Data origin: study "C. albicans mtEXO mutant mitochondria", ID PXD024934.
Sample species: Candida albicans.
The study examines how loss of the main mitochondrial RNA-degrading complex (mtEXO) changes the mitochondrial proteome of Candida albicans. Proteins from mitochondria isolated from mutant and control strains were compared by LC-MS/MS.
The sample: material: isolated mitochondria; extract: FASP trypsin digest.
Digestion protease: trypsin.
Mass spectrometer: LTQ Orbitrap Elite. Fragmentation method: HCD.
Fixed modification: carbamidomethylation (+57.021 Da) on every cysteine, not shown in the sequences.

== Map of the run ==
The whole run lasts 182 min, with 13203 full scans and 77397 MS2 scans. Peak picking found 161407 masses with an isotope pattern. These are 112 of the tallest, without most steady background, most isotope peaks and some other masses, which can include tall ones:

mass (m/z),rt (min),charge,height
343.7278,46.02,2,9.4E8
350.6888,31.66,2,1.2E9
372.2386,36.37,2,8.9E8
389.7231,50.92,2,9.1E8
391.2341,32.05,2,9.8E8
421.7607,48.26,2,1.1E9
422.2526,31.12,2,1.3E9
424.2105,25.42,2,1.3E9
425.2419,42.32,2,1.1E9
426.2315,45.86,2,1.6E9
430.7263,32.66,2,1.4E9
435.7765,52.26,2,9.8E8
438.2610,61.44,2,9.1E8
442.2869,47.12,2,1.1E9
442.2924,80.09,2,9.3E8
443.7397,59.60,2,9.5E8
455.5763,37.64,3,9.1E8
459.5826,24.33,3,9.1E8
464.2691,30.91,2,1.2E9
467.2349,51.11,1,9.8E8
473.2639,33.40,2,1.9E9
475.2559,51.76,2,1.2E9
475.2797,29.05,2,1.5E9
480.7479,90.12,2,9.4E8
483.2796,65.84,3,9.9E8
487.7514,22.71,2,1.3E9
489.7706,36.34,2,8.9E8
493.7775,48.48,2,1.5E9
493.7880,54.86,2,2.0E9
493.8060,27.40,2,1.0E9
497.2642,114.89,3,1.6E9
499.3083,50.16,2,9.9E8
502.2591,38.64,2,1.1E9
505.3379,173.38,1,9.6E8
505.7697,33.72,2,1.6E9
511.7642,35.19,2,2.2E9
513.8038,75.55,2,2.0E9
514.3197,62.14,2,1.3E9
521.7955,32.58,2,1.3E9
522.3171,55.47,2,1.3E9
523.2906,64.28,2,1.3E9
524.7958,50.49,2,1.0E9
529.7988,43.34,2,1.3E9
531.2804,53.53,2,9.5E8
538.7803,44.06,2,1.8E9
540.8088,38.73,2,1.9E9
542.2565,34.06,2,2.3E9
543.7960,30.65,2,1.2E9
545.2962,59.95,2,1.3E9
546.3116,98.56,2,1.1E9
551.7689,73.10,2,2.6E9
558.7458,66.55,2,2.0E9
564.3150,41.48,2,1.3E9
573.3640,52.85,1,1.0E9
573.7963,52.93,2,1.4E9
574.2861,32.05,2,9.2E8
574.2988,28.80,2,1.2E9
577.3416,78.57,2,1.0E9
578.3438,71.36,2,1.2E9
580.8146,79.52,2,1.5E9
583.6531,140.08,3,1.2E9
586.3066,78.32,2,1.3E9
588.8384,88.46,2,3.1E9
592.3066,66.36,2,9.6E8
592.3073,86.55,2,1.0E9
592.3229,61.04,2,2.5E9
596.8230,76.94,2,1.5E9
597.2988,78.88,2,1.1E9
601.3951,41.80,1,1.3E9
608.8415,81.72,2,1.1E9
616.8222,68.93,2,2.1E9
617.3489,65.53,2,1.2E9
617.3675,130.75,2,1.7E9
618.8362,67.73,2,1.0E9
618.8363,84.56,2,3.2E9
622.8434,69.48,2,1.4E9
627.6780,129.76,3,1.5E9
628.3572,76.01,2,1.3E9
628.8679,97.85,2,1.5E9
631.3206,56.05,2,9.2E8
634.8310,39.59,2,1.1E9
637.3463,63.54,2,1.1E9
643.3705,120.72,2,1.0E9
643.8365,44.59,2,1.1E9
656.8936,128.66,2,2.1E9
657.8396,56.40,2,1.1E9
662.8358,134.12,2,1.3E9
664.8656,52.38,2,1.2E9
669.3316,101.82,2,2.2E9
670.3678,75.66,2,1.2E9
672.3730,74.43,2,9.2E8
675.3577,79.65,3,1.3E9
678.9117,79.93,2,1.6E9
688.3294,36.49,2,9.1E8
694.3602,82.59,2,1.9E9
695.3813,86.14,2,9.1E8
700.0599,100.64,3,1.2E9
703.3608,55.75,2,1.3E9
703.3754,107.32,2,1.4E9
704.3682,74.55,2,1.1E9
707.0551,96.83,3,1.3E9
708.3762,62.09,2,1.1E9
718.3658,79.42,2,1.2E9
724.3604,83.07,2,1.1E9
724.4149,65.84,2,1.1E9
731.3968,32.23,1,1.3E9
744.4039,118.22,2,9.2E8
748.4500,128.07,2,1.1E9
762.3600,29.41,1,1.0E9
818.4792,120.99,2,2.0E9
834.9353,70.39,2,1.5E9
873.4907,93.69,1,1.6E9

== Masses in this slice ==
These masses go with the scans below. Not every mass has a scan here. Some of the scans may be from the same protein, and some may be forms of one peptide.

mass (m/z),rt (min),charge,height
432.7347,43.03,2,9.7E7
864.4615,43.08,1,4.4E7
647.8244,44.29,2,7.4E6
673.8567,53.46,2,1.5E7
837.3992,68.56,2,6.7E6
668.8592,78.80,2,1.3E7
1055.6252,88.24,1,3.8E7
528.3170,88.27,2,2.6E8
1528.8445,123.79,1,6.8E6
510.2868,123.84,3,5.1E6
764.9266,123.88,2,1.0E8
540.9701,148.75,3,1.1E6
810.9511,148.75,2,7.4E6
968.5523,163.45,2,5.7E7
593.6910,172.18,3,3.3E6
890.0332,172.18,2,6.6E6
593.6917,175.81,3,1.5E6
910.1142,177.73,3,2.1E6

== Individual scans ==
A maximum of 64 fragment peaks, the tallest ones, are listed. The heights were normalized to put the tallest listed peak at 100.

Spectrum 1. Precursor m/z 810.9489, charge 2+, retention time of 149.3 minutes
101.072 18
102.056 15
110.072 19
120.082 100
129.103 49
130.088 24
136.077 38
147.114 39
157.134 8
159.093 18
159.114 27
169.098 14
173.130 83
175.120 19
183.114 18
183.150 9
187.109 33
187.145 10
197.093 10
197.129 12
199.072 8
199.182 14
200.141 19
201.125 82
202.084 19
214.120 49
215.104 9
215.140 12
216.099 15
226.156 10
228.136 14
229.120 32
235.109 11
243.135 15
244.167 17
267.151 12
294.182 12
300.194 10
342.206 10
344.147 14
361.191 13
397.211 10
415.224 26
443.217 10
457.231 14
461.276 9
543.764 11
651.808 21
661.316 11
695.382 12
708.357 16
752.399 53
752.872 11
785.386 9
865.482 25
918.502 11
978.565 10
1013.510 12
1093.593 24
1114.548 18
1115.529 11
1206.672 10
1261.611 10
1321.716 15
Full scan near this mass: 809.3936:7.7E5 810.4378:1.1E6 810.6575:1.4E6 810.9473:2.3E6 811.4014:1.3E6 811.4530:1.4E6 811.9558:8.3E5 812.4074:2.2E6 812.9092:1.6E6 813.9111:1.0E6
Possible identities: {"SIVDIDLLGSFNTVK": 0.75, "SVIDIDLLGSFNTVK": 0.20}
More than one sequence is compatible with the scan.
Peak annotations (top candidate):
120.082  Imm-F
173.130  a2
201.125  b2
752.399  y7
129.103  y1-H2O
147.114  y1
187.109  int VD-CO
229.120  int DI
415.224  b4
865.482  y8
1093.593  y10
130.088  y1-NH3
183.114  b2-H2O
216.099  int NT
1321.716  y12
457.231  int DIDL
344.147  int DID
695.382  y6
235.109  int SF
1206.672  y11
300.194  b3
978.565  y9
342.206  int IDL
397.211  b4-H2O
443.217  int VDID
461.276  y4
215.104  int VD

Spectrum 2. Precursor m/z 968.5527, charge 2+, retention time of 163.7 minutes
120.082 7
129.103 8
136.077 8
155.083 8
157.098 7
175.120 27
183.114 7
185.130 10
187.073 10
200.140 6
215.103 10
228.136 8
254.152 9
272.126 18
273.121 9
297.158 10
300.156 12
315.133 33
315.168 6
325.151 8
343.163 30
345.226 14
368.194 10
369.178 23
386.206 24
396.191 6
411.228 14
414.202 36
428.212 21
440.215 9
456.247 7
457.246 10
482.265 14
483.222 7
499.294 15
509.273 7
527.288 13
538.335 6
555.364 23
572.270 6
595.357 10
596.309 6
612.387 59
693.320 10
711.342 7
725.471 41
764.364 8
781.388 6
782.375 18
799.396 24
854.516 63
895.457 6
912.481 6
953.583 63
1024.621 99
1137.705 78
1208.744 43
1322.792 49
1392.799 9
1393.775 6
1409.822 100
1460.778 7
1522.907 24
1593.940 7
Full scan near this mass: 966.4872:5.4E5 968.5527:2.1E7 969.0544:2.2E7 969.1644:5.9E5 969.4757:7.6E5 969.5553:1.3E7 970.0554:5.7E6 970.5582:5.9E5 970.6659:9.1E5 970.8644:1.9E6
Possible identities: {"AGVDALSNALAVELGPLGIR": 0.99}
Peak annotations:
1409.822  y14
1024.621  y10
1137.705  y11
953.583  y9
854.516  y8
612.387  y6
1322.792  y13
1208.744  y12
725.471  y7
414.202  b5
343.163  b4
175.120  y1
386.206  a5
1522.907  y15
799.396  b9
555.364  y5
272.126  int GVD
782.375  b9-NH3
499.294  a6
345.226  y3
527.288  b6
300.156  int DAL
595.357  y6-NH3
185.130  int AL
215.103  int VD
187.073  int DA
1392.799  y14-NH3
273.121  int SNA
325.151  b4-H2O
129.103  int GV-CO
228.136  b3
155.083  int GP
1593.940  y16
711.342  b8-NH3
509.273  b6-H2O
157.098  int GV
1460.778  b16-H2O
596.309  b7-H2O
315.168  a4
895.457  b10-NH3
200.140  a3
538.335  y5-NH3
781.388  b9-H2O
912.481  b10
396.191  b5-H2O

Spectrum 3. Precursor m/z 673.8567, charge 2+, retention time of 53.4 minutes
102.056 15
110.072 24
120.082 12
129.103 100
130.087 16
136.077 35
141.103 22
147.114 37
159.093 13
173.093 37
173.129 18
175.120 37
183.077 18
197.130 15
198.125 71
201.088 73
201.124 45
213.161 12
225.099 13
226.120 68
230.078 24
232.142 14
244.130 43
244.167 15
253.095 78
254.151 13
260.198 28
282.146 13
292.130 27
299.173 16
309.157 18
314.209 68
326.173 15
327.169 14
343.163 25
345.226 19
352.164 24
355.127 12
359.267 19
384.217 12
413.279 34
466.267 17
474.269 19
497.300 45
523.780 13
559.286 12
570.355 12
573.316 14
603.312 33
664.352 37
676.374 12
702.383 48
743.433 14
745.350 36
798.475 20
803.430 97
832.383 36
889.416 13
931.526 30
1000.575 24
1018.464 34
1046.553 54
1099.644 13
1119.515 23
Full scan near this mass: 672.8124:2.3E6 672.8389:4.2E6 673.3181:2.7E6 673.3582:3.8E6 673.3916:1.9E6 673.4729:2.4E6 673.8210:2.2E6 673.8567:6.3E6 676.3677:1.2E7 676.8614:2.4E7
Possible identities: {"EAVDKTVEELGR as its M+1 isotope": 0.99}
Peak annotations:
803.430  y7
201.088  b2
1046.553  y9
702.383  y6
175.120  y1
664.352  parent-H2O(2+)
173.093  a2
603.312  y5
931.526  y8
345.226  y3
474.269  y4
183.077  b2-H2O
466.267  y8(2+)
102.056  a1
232.142  y2
573.316  y10(2+)
523.780  y9(2+)
282.146  b3-H2O

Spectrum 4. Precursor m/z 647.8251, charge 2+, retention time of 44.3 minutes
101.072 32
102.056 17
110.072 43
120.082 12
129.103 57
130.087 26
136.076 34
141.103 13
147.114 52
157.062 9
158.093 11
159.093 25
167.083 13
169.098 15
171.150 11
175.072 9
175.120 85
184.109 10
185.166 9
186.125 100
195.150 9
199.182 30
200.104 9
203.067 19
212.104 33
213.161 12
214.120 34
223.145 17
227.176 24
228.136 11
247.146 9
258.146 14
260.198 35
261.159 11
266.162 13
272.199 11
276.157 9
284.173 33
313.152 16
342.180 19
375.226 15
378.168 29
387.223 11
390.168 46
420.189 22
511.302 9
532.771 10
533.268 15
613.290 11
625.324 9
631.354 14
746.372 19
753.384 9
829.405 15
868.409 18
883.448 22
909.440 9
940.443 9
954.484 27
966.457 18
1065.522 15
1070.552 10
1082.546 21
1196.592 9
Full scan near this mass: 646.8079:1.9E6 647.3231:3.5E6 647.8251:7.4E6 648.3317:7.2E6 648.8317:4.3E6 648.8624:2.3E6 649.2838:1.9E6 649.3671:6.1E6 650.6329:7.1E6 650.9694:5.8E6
Possible identities: {"PNTLDQSYVEK as its M+1 isotope": 0.99}
Peak annotations:
129.103  y1-H2O
147.114  y1
136.076  Imm-Y
212.104  b2
101.072  Imm-Q
130.087  y1-NH3
1082.546  y9
868.409  y7
102.056  Imm-E
313.152  b3
375.226  y3
1065.522  y9-NH3
533.268  y9-H2O(2+) 13C
258.146  y2-H2O
184.109  a2
532.771  y9-H2O(2+)
753.384  y6
1196.592  y10
276.157  y2
625.324  y5

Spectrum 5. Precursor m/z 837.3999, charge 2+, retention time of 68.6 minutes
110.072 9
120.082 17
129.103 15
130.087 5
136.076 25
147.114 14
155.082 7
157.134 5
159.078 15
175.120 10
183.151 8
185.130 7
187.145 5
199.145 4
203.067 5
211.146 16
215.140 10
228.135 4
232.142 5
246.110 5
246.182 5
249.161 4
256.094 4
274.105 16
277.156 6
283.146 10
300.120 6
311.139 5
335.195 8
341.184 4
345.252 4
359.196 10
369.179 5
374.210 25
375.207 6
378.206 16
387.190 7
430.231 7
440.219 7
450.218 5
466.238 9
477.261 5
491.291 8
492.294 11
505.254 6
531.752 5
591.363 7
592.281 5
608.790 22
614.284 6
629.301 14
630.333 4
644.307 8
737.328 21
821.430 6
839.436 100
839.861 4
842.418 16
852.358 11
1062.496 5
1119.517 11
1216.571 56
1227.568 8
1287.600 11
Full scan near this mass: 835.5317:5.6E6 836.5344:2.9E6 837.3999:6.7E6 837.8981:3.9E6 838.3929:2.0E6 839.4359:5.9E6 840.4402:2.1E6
Possible identities: {"SN(+0.98)AIAPGPIDGTEGMSR": 0.98}
Peak annotations:
1216.571  y12
608.790  y12(2+)
737.328  y7
274.105  b3
1287.600  y13
852.358  y8
1119.517  y11
175.120  y1
359.196  a4
644.307  y13(2+)
387.190  b4
440.219  b5-H2O
450.218  y4
203.067  b2
246.110  a3
1062.496  y10
531.752  y10(2+)
369.179  b4-H2O
256.094  b3-H2O

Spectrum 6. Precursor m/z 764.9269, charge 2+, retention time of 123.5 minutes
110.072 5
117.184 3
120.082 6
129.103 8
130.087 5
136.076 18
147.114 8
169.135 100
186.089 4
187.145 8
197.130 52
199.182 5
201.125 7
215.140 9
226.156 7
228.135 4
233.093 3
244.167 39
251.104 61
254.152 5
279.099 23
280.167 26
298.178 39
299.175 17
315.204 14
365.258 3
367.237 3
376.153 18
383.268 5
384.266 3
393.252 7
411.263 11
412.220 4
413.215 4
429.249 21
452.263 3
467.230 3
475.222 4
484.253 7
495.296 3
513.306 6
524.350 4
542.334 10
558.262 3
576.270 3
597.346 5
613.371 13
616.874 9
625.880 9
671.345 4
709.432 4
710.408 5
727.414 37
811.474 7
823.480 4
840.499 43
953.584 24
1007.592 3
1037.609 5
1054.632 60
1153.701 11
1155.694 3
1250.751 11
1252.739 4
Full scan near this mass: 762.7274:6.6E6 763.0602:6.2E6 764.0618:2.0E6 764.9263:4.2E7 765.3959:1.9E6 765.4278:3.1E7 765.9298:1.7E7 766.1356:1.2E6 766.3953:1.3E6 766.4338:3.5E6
Possible identities: {"DYPVTLLNAINAPK": 0.99}
Peak annotations:
169.135  int PV-CO
251.104  a2
1054.632  y10
197.130  int PV
840.499  y8
298.178  y3-NH3
244.167  y2
727.414  y7
953.584  y9
279.099  b2
429.249  y4
376.153  b3
136.076  Imm-Y
299.175  int LNA
315.204  y3
613.371  y6
411.263  int PVTL
1153.701  y11
1250.751  y12
542.334  y5
625.880  y12(2+)
616.874  y12-H2O(2+)
215.140  int TL
187.145  int TL-CO
129.103  y1-H2O
147.114  y1
201.125  int VT
226.156  y2-H2O
130.087  y1-NH3
1037.609  y10-NH3
228.135  int LN
413.215  int NAIN
524.350  int PVTLL
186.089  int NA
671.345  b6-H2O
823.480  y8-NH3
475.222  b4
412.220  y4-NH3
576.270  b5
558.262  b5-H2O

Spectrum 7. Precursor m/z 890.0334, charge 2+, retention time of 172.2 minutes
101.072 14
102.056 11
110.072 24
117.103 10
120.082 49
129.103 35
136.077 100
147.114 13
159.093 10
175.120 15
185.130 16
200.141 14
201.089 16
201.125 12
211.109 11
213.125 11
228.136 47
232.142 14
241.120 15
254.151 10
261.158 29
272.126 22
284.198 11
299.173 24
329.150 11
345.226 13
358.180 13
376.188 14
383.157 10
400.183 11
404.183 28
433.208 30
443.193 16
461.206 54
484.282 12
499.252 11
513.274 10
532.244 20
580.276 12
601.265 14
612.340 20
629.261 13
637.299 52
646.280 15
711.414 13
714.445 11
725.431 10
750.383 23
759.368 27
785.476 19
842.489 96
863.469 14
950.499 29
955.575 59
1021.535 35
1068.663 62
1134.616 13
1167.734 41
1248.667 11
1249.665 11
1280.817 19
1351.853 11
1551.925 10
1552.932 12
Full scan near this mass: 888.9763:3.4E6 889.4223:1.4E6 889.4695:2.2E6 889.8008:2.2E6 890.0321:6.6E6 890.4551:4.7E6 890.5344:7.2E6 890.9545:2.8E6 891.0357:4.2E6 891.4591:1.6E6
Possible identities: {"VQAEALVLLGANAAIIGR": 0.99}
Peak annotations:
842.489  y9
1068.663  y11
955.575  y10
228.136  b2
1167.734  y12
299.173  b3
272.126  int AEA
612.340  b6
1280.817  y13
785.476  y8
175.120  y1
232.142  y2
101.072  Imm-Q
200.141  a2
345.226  y3
711.414  b7
1552.932  y16 13C
329.150  int QAE
284.198  int ALV
102.056  Imm-E
1351.853  y14
211.109  b2-NH3
499.252  b5
400.183  int QAEA
1551.925  y16

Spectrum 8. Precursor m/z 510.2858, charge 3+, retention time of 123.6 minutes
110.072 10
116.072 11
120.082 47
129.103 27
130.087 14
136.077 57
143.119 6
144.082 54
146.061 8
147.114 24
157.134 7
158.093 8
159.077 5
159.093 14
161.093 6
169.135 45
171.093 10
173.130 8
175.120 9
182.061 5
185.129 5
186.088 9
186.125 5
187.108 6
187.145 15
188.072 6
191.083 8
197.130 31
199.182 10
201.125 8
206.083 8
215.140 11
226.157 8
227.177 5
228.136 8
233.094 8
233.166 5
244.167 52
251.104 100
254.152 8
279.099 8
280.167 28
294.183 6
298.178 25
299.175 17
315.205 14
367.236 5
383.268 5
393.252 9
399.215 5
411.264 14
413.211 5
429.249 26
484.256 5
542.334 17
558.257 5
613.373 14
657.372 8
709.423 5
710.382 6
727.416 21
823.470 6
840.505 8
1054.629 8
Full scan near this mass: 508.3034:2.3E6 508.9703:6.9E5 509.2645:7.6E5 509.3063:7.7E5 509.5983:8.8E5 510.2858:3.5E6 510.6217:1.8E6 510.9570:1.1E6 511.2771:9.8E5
Same neutral mass as scan 6, in a different charge state and at about the same time. Recurring here: scan 6's y2, y3, y4, y5, y6, y7, y8 and y10.
Possible identities: {"DYPVTLLNAINAPK": 0.99}
Peak annotations:
251.104  a2
136.077  Imm-Y
244.167  y2
169.135  int PV-CO
197.130  int PV
129.103  y1-H2O
429.249  y4
298.178  y3-NH3
147.114  y1
727.416  y7
542.334  y5
299.175  int LNA
187.145  int TL-CO
130.087  y1-NH3
315.205  y3
613.373  y6
411.264  int PVTL
215.140  int TL
199.182  int LL-CO
186.088  int NA
173.130  int VT-CO
158.093  int NA-CO
1054.629  y10
228.136  int LN
226.157  y2-H2O
201.125  int VT
279.099  b2
840.505  y8
157.134  int AI-CO
823.470  y8-NH3
710.382  y7-NH3
227.177  int LL
558.257  b5-H2O
185.129  int AI

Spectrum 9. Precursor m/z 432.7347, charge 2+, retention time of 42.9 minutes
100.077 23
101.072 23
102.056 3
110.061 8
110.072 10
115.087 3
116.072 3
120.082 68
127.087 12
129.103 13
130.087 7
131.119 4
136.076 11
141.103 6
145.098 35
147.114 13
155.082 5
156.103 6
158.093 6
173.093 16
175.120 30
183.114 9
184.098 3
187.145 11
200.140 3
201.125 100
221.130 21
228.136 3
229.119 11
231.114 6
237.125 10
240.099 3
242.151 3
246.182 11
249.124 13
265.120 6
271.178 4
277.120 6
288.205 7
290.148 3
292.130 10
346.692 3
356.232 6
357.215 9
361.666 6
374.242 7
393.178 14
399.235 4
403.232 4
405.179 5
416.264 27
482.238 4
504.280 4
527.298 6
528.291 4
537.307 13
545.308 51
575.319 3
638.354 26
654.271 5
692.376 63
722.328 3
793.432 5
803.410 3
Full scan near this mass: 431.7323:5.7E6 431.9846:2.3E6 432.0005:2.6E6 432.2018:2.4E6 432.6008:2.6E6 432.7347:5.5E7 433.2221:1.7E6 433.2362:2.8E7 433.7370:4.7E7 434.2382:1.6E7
Possible identities: {"ATFEQLR": 0.99}
Peak annotations:
120.082  Imm-F
692.376  y5
545.308  y4
145.098  a2
175.120  y1
416.264  y3
101.072  Imm-Q
221.130  int TF-CO
173.093  b2
249.124  int TF
288.205  y2
527.298  y4-H2O
231.114  int TF-H2O
158.093  y1-NH3
277.120  int FE
155.082  b2-H2O
405.179  int FEQ
793.432  y6
399.235  y3-NH3
271.178  y2-NH3
346.692  y5(2+)
102.056  Imm-E
242.151  int QL

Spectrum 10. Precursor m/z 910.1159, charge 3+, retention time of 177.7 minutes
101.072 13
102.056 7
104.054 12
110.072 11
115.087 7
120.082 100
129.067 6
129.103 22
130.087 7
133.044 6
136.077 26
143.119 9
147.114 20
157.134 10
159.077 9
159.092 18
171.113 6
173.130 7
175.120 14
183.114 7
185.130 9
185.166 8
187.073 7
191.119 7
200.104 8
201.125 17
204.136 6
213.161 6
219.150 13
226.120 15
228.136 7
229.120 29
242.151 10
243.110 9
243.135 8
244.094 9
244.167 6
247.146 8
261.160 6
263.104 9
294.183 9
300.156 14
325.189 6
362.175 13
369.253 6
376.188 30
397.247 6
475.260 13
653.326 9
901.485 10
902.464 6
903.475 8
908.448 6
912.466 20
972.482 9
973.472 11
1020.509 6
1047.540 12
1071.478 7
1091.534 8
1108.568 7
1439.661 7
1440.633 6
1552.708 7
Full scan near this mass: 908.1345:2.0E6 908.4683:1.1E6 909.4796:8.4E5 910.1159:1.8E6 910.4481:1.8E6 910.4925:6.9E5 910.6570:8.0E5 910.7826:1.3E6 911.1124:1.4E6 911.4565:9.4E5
Possible identities: {"IDFVIAGAAGNFLCDFNHLSSNAFK": 0.90}
Peak annotations:
120.082  Imm-F
376.188  b3
229.120  b2
129.103  y1-H2O
147.114  y1
201.125  a2
362.175  int DFV
475.260  b4
110.072  Imm-H
242.151  int IAG
243.110  int AGN
294.183  y2
653.326  y6
903.475  y8
200.104  int AGA
130.087  y1-NH3
1439.661  y12
183.114  y3(2+)
133.044  Imm-C(cam)

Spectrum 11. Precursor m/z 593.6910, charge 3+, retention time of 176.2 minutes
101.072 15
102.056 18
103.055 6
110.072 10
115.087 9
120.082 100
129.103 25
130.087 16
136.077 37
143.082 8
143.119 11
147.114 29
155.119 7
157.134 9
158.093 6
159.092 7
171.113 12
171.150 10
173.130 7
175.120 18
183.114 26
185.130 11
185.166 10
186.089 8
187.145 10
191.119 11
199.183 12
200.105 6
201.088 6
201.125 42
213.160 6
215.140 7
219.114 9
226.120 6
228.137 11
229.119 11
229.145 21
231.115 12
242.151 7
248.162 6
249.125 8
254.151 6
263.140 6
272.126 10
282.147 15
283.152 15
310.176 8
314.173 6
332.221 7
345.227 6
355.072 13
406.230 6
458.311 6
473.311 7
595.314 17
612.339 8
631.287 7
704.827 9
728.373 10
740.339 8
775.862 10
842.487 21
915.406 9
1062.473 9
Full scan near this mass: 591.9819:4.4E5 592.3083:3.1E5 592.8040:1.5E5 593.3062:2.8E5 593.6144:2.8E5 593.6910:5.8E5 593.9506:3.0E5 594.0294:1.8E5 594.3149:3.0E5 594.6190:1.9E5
The same neutral mass as scan 7, at another charge, but 4 min later. Shared peaks include that scan's b2, b6, y1, y3 and y9.
Possible identities: {"VQAEALVLLGANAAIIGR": 0.90}
Peak annotations:
842.487  y9
175.120  y1
102.056  Imm-E
595.314  b6-NH3
101.072  Imm-Q
282.147  b3-NH3
228.137  b2
612.339  b6
458.311  y4
345.227  y3
158.093  y1-NH3

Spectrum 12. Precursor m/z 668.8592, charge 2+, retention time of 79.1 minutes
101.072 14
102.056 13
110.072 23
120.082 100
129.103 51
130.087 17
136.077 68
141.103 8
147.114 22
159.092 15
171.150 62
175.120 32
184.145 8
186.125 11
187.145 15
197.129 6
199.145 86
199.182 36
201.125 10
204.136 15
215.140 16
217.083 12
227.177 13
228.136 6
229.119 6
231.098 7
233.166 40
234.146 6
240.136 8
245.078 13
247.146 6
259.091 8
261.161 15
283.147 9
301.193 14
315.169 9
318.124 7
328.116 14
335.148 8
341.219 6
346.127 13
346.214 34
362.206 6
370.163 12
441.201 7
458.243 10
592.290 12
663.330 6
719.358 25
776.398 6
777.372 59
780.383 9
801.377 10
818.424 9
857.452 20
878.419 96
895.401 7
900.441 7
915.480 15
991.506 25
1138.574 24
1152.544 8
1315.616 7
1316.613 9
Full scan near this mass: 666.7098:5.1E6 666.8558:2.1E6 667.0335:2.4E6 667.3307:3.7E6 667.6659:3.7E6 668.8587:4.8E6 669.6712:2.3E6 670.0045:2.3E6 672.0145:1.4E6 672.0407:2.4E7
Possible identities: {"VVFITGGAGSICR": 0.99}
Peak annotations:
120.082  Imm-F
878.419  y9
199.145  b2
171.150  a2
777.372  y8
233.166  int FI-CO
346.214  b3
175.120  y1
991.506  y10
1138.574  y11
215.140  int IT
261.161  int FI
187.145  int IT-CO
592.290  y5
201.125  int SI
335.148  y2
318.124  y2-NH3
197.129  int IT-H2O
247.146  int VF
663.330  y6

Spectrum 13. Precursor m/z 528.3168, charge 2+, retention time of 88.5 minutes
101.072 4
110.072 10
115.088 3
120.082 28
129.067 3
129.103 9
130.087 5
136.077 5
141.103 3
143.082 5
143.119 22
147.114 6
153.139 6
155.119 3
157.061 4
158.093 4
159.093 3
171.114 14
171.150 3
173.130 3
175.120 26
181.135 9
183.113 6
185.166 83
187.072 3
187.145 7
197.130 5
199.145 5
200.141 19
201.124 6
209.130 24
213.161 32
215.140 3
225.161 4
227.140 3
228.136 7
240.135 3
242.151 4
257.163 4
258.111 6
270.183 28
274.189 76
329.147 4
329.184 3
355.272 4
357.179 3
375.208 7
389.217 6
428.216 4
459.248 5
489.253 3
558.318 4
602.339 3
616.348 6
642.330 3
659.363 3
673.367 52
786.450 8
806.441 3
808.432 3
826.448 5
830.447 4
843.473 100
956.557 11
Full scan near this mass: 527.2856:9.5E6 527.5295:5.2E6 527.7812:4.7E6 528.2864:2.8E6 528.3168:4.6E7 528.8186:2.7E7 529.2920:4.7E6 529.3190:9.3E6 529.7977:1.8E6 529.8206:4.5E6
Possible identities: {"VLGIGNIDVR": 0.99}
Peak annotations:
843.473  y8
185.166  a2
274.189  y2
673.367  y6
213.161  b2
270.183  b3
175.120  y1
143.119  int LG-CO
200.141  int NI-CO
171.114  int LG
956.557  y9
786.450  y7
228.136  int NI
389.217  y3
616.348  y5
826.448  y8-NH3
158.093  y1-NH3
257.163  y2-NH3

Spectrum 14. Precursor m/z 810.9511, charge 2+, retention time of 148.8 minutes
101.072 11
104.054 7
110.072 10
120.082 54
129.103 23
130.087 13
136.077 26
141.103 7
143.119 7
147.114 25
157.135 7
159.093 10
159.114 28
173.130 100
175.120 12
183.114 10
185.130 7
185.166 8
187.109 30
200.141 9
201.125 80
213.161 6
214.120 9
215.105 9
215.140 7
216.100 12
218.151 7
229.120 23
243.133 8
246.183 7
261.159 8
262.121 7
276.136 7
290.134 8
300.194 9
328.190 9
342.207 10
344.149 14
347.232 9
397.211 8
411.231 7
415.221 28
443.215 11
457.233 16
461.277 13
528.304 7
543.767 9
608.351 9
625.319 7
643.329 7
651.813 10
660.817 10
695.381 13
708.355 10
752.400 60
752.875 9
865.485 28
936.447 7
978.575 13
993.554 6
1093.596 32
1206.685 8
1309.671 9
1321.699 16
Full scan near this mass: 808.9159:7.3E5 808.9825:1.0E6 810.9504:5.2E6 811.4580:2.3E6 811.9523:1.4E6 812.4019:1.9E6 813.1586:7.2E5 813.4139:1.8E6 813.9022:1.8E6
Possible identities: {"SIVDIDLLGSFNTVK": 0.90, "SVIDIDLLGSFNTVK": 0.10}
More than one sequence is compatible with the scan.
Peak annotations (top candidate):
173.130  a2
201.125  b2
752.400  y7
120.082  Imm-F
1093.596  y10
187.109  int VD-CO
415.221  b4
865.485  y8
147.114  y1
229.120  int DI
129.103  y1-H2O
457.233  int DIDL
1321.699  y12
344.149  int DID
461.277  y4
130.087  y1-NH3
695.381  y6
978.575  y9
216.100  int NT
443.215  int VDID
342.207  int IDL
183.114  b2-H2O
300.194  b3
328.190  int IVD
215.105  int VD
347.232  y3
608.351  y5
185.166  int IV-CO
397.211  b4-H2O
1206.685  y11
625.319  b6-H2O
262.121  int FN
643.329  b6
528.304  b5
246.183  y2
213.161  int IV

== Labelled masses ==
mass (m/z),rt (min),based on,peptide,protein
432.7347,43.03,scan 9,ATFEQLR,"2,4-dienoyl-CoA reductase [(3E)-enoyl-CoA-producing] (A0A1D8PCP4)"
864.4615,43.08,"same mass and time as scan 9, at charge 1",ATFEQLR,"2,4-dienoyl-CoA reductase [(3E)-enoyl-CoA-producing] (A0A1D8PCP4)"
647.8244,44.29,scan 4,PNTLDQSYVEK as its M+1 isotope,"2,4-dienoyl-CoA reductase [(3E)-enoyl-CoA-producing] (A0A1D8PCP4)"
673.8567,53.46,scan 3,EAVDKTVEELGR as its M+1 isotope,"2,4-dienoyl-CoA reductase [(3E)-enoyl-CoA-producing] (A0A1D8PCP4)"
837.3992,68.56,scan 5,SN(+0.98)AIAPGPIDGTEGMSR,"2,4-dienoyl-CoA reductase [(3E)-enoyl-CoA-producing] (A0A1D8PCP4)"
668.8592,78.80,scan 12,VVFITGGAGSICR,"2,4-dienoyl-CoA reductase [(3E)-enoyl-CoA-producing] (A0A1D8PCP4)"
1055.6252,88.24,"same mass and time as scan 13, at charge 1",VLGIGNIDVR,"2,4-dienoyl-CoA reductase [(3E)-enoyl-CoA-producing] (A0A1D8PCP4)"
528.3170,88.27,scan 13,VLGIGNIDVR,"2,4-dienoyl-CoA reductase [(3E)-enoyl-CoA-producing] (A0A1D8PCP4)"
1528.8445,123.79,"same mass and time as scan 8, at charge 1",DYPVTLLNAINAPK,"2,4-dienoyl-CoA reductase [(3E)-enoyl-CoA-producing] (A0A1D8PCP4)"
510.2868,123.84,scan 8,DYPVTLLNAINAPK,"2,4-dienoyl-CoA reductase [(3E)-enoyl-CoA-producing] (A0A1D8PCP4)"
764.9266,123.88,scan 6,DYPVTLLNAINAPK,"2,4-dienoyl-CoA reductase [(3E)-enoyl-CoA-producing] (A0A1D8PCP4)"
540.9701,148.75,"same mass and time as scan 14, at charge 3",SIVDIDLLGSFNTVK,"2,4-dienoyl-CoA reductase [(3E)-enoyl-CoA-producing] (A0A1D8PCP4)"
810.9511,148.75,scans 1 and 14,SIVDIDLLGSFNTVK,"2,4-dienoyl-CoA reductase [(3E)-enoyl-CoA-producing] (A0A1D8PCP4)"
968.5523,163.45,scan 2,AGVDALSNALAVELGPLGIR,"2,4-dienoyl-CoA reductase [(3E)-enoyl-CoA-producing] (A0A1D8PCP4)"
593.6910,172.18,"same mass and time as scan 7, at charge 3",VQAEALVLLGANAAIIGR,"2,4-dienoyl-CoA reductase [(3E)-enoyl-CoA-producing] (A0A1D8PCP4)"
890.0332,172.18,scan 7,VQAEALVLLGANAAIIGR,"2,4-dienoyl-CoA reductase [(3E)-enoyl-CoA-producing] (A0A1D8PCP4)"
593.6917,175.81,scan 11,VQAEALVLLGANAAIIGR,"2,4-dienoyl-CoA reductase [(3E)-enoyl-CoA-producing] (A0A1D8PCP4)"
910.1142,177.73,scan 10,IDFVIAGAAGNFLCDFNHLSSNAFK,"2,4-dienoyl-CoA reductase [(3E)-enoyl-CoA-producing] (A0A1D8PCP4)"

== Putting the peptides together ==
- Scans 2, 3, 4, 5, 6, 7, 8, 9, 10, 11, 12, 13 and 14: 11 peptides of 2,4-dienoyl-CoA reductase [(3E)-enoyl-CoA-producing] (CAALFM_C102270CA, A0A1D8PCP4). These scans cover residues 2-12, 24-54, 75-84, 91-149, 178-214 and 275-288 of its 292 residues. Scan 1 may belong here too.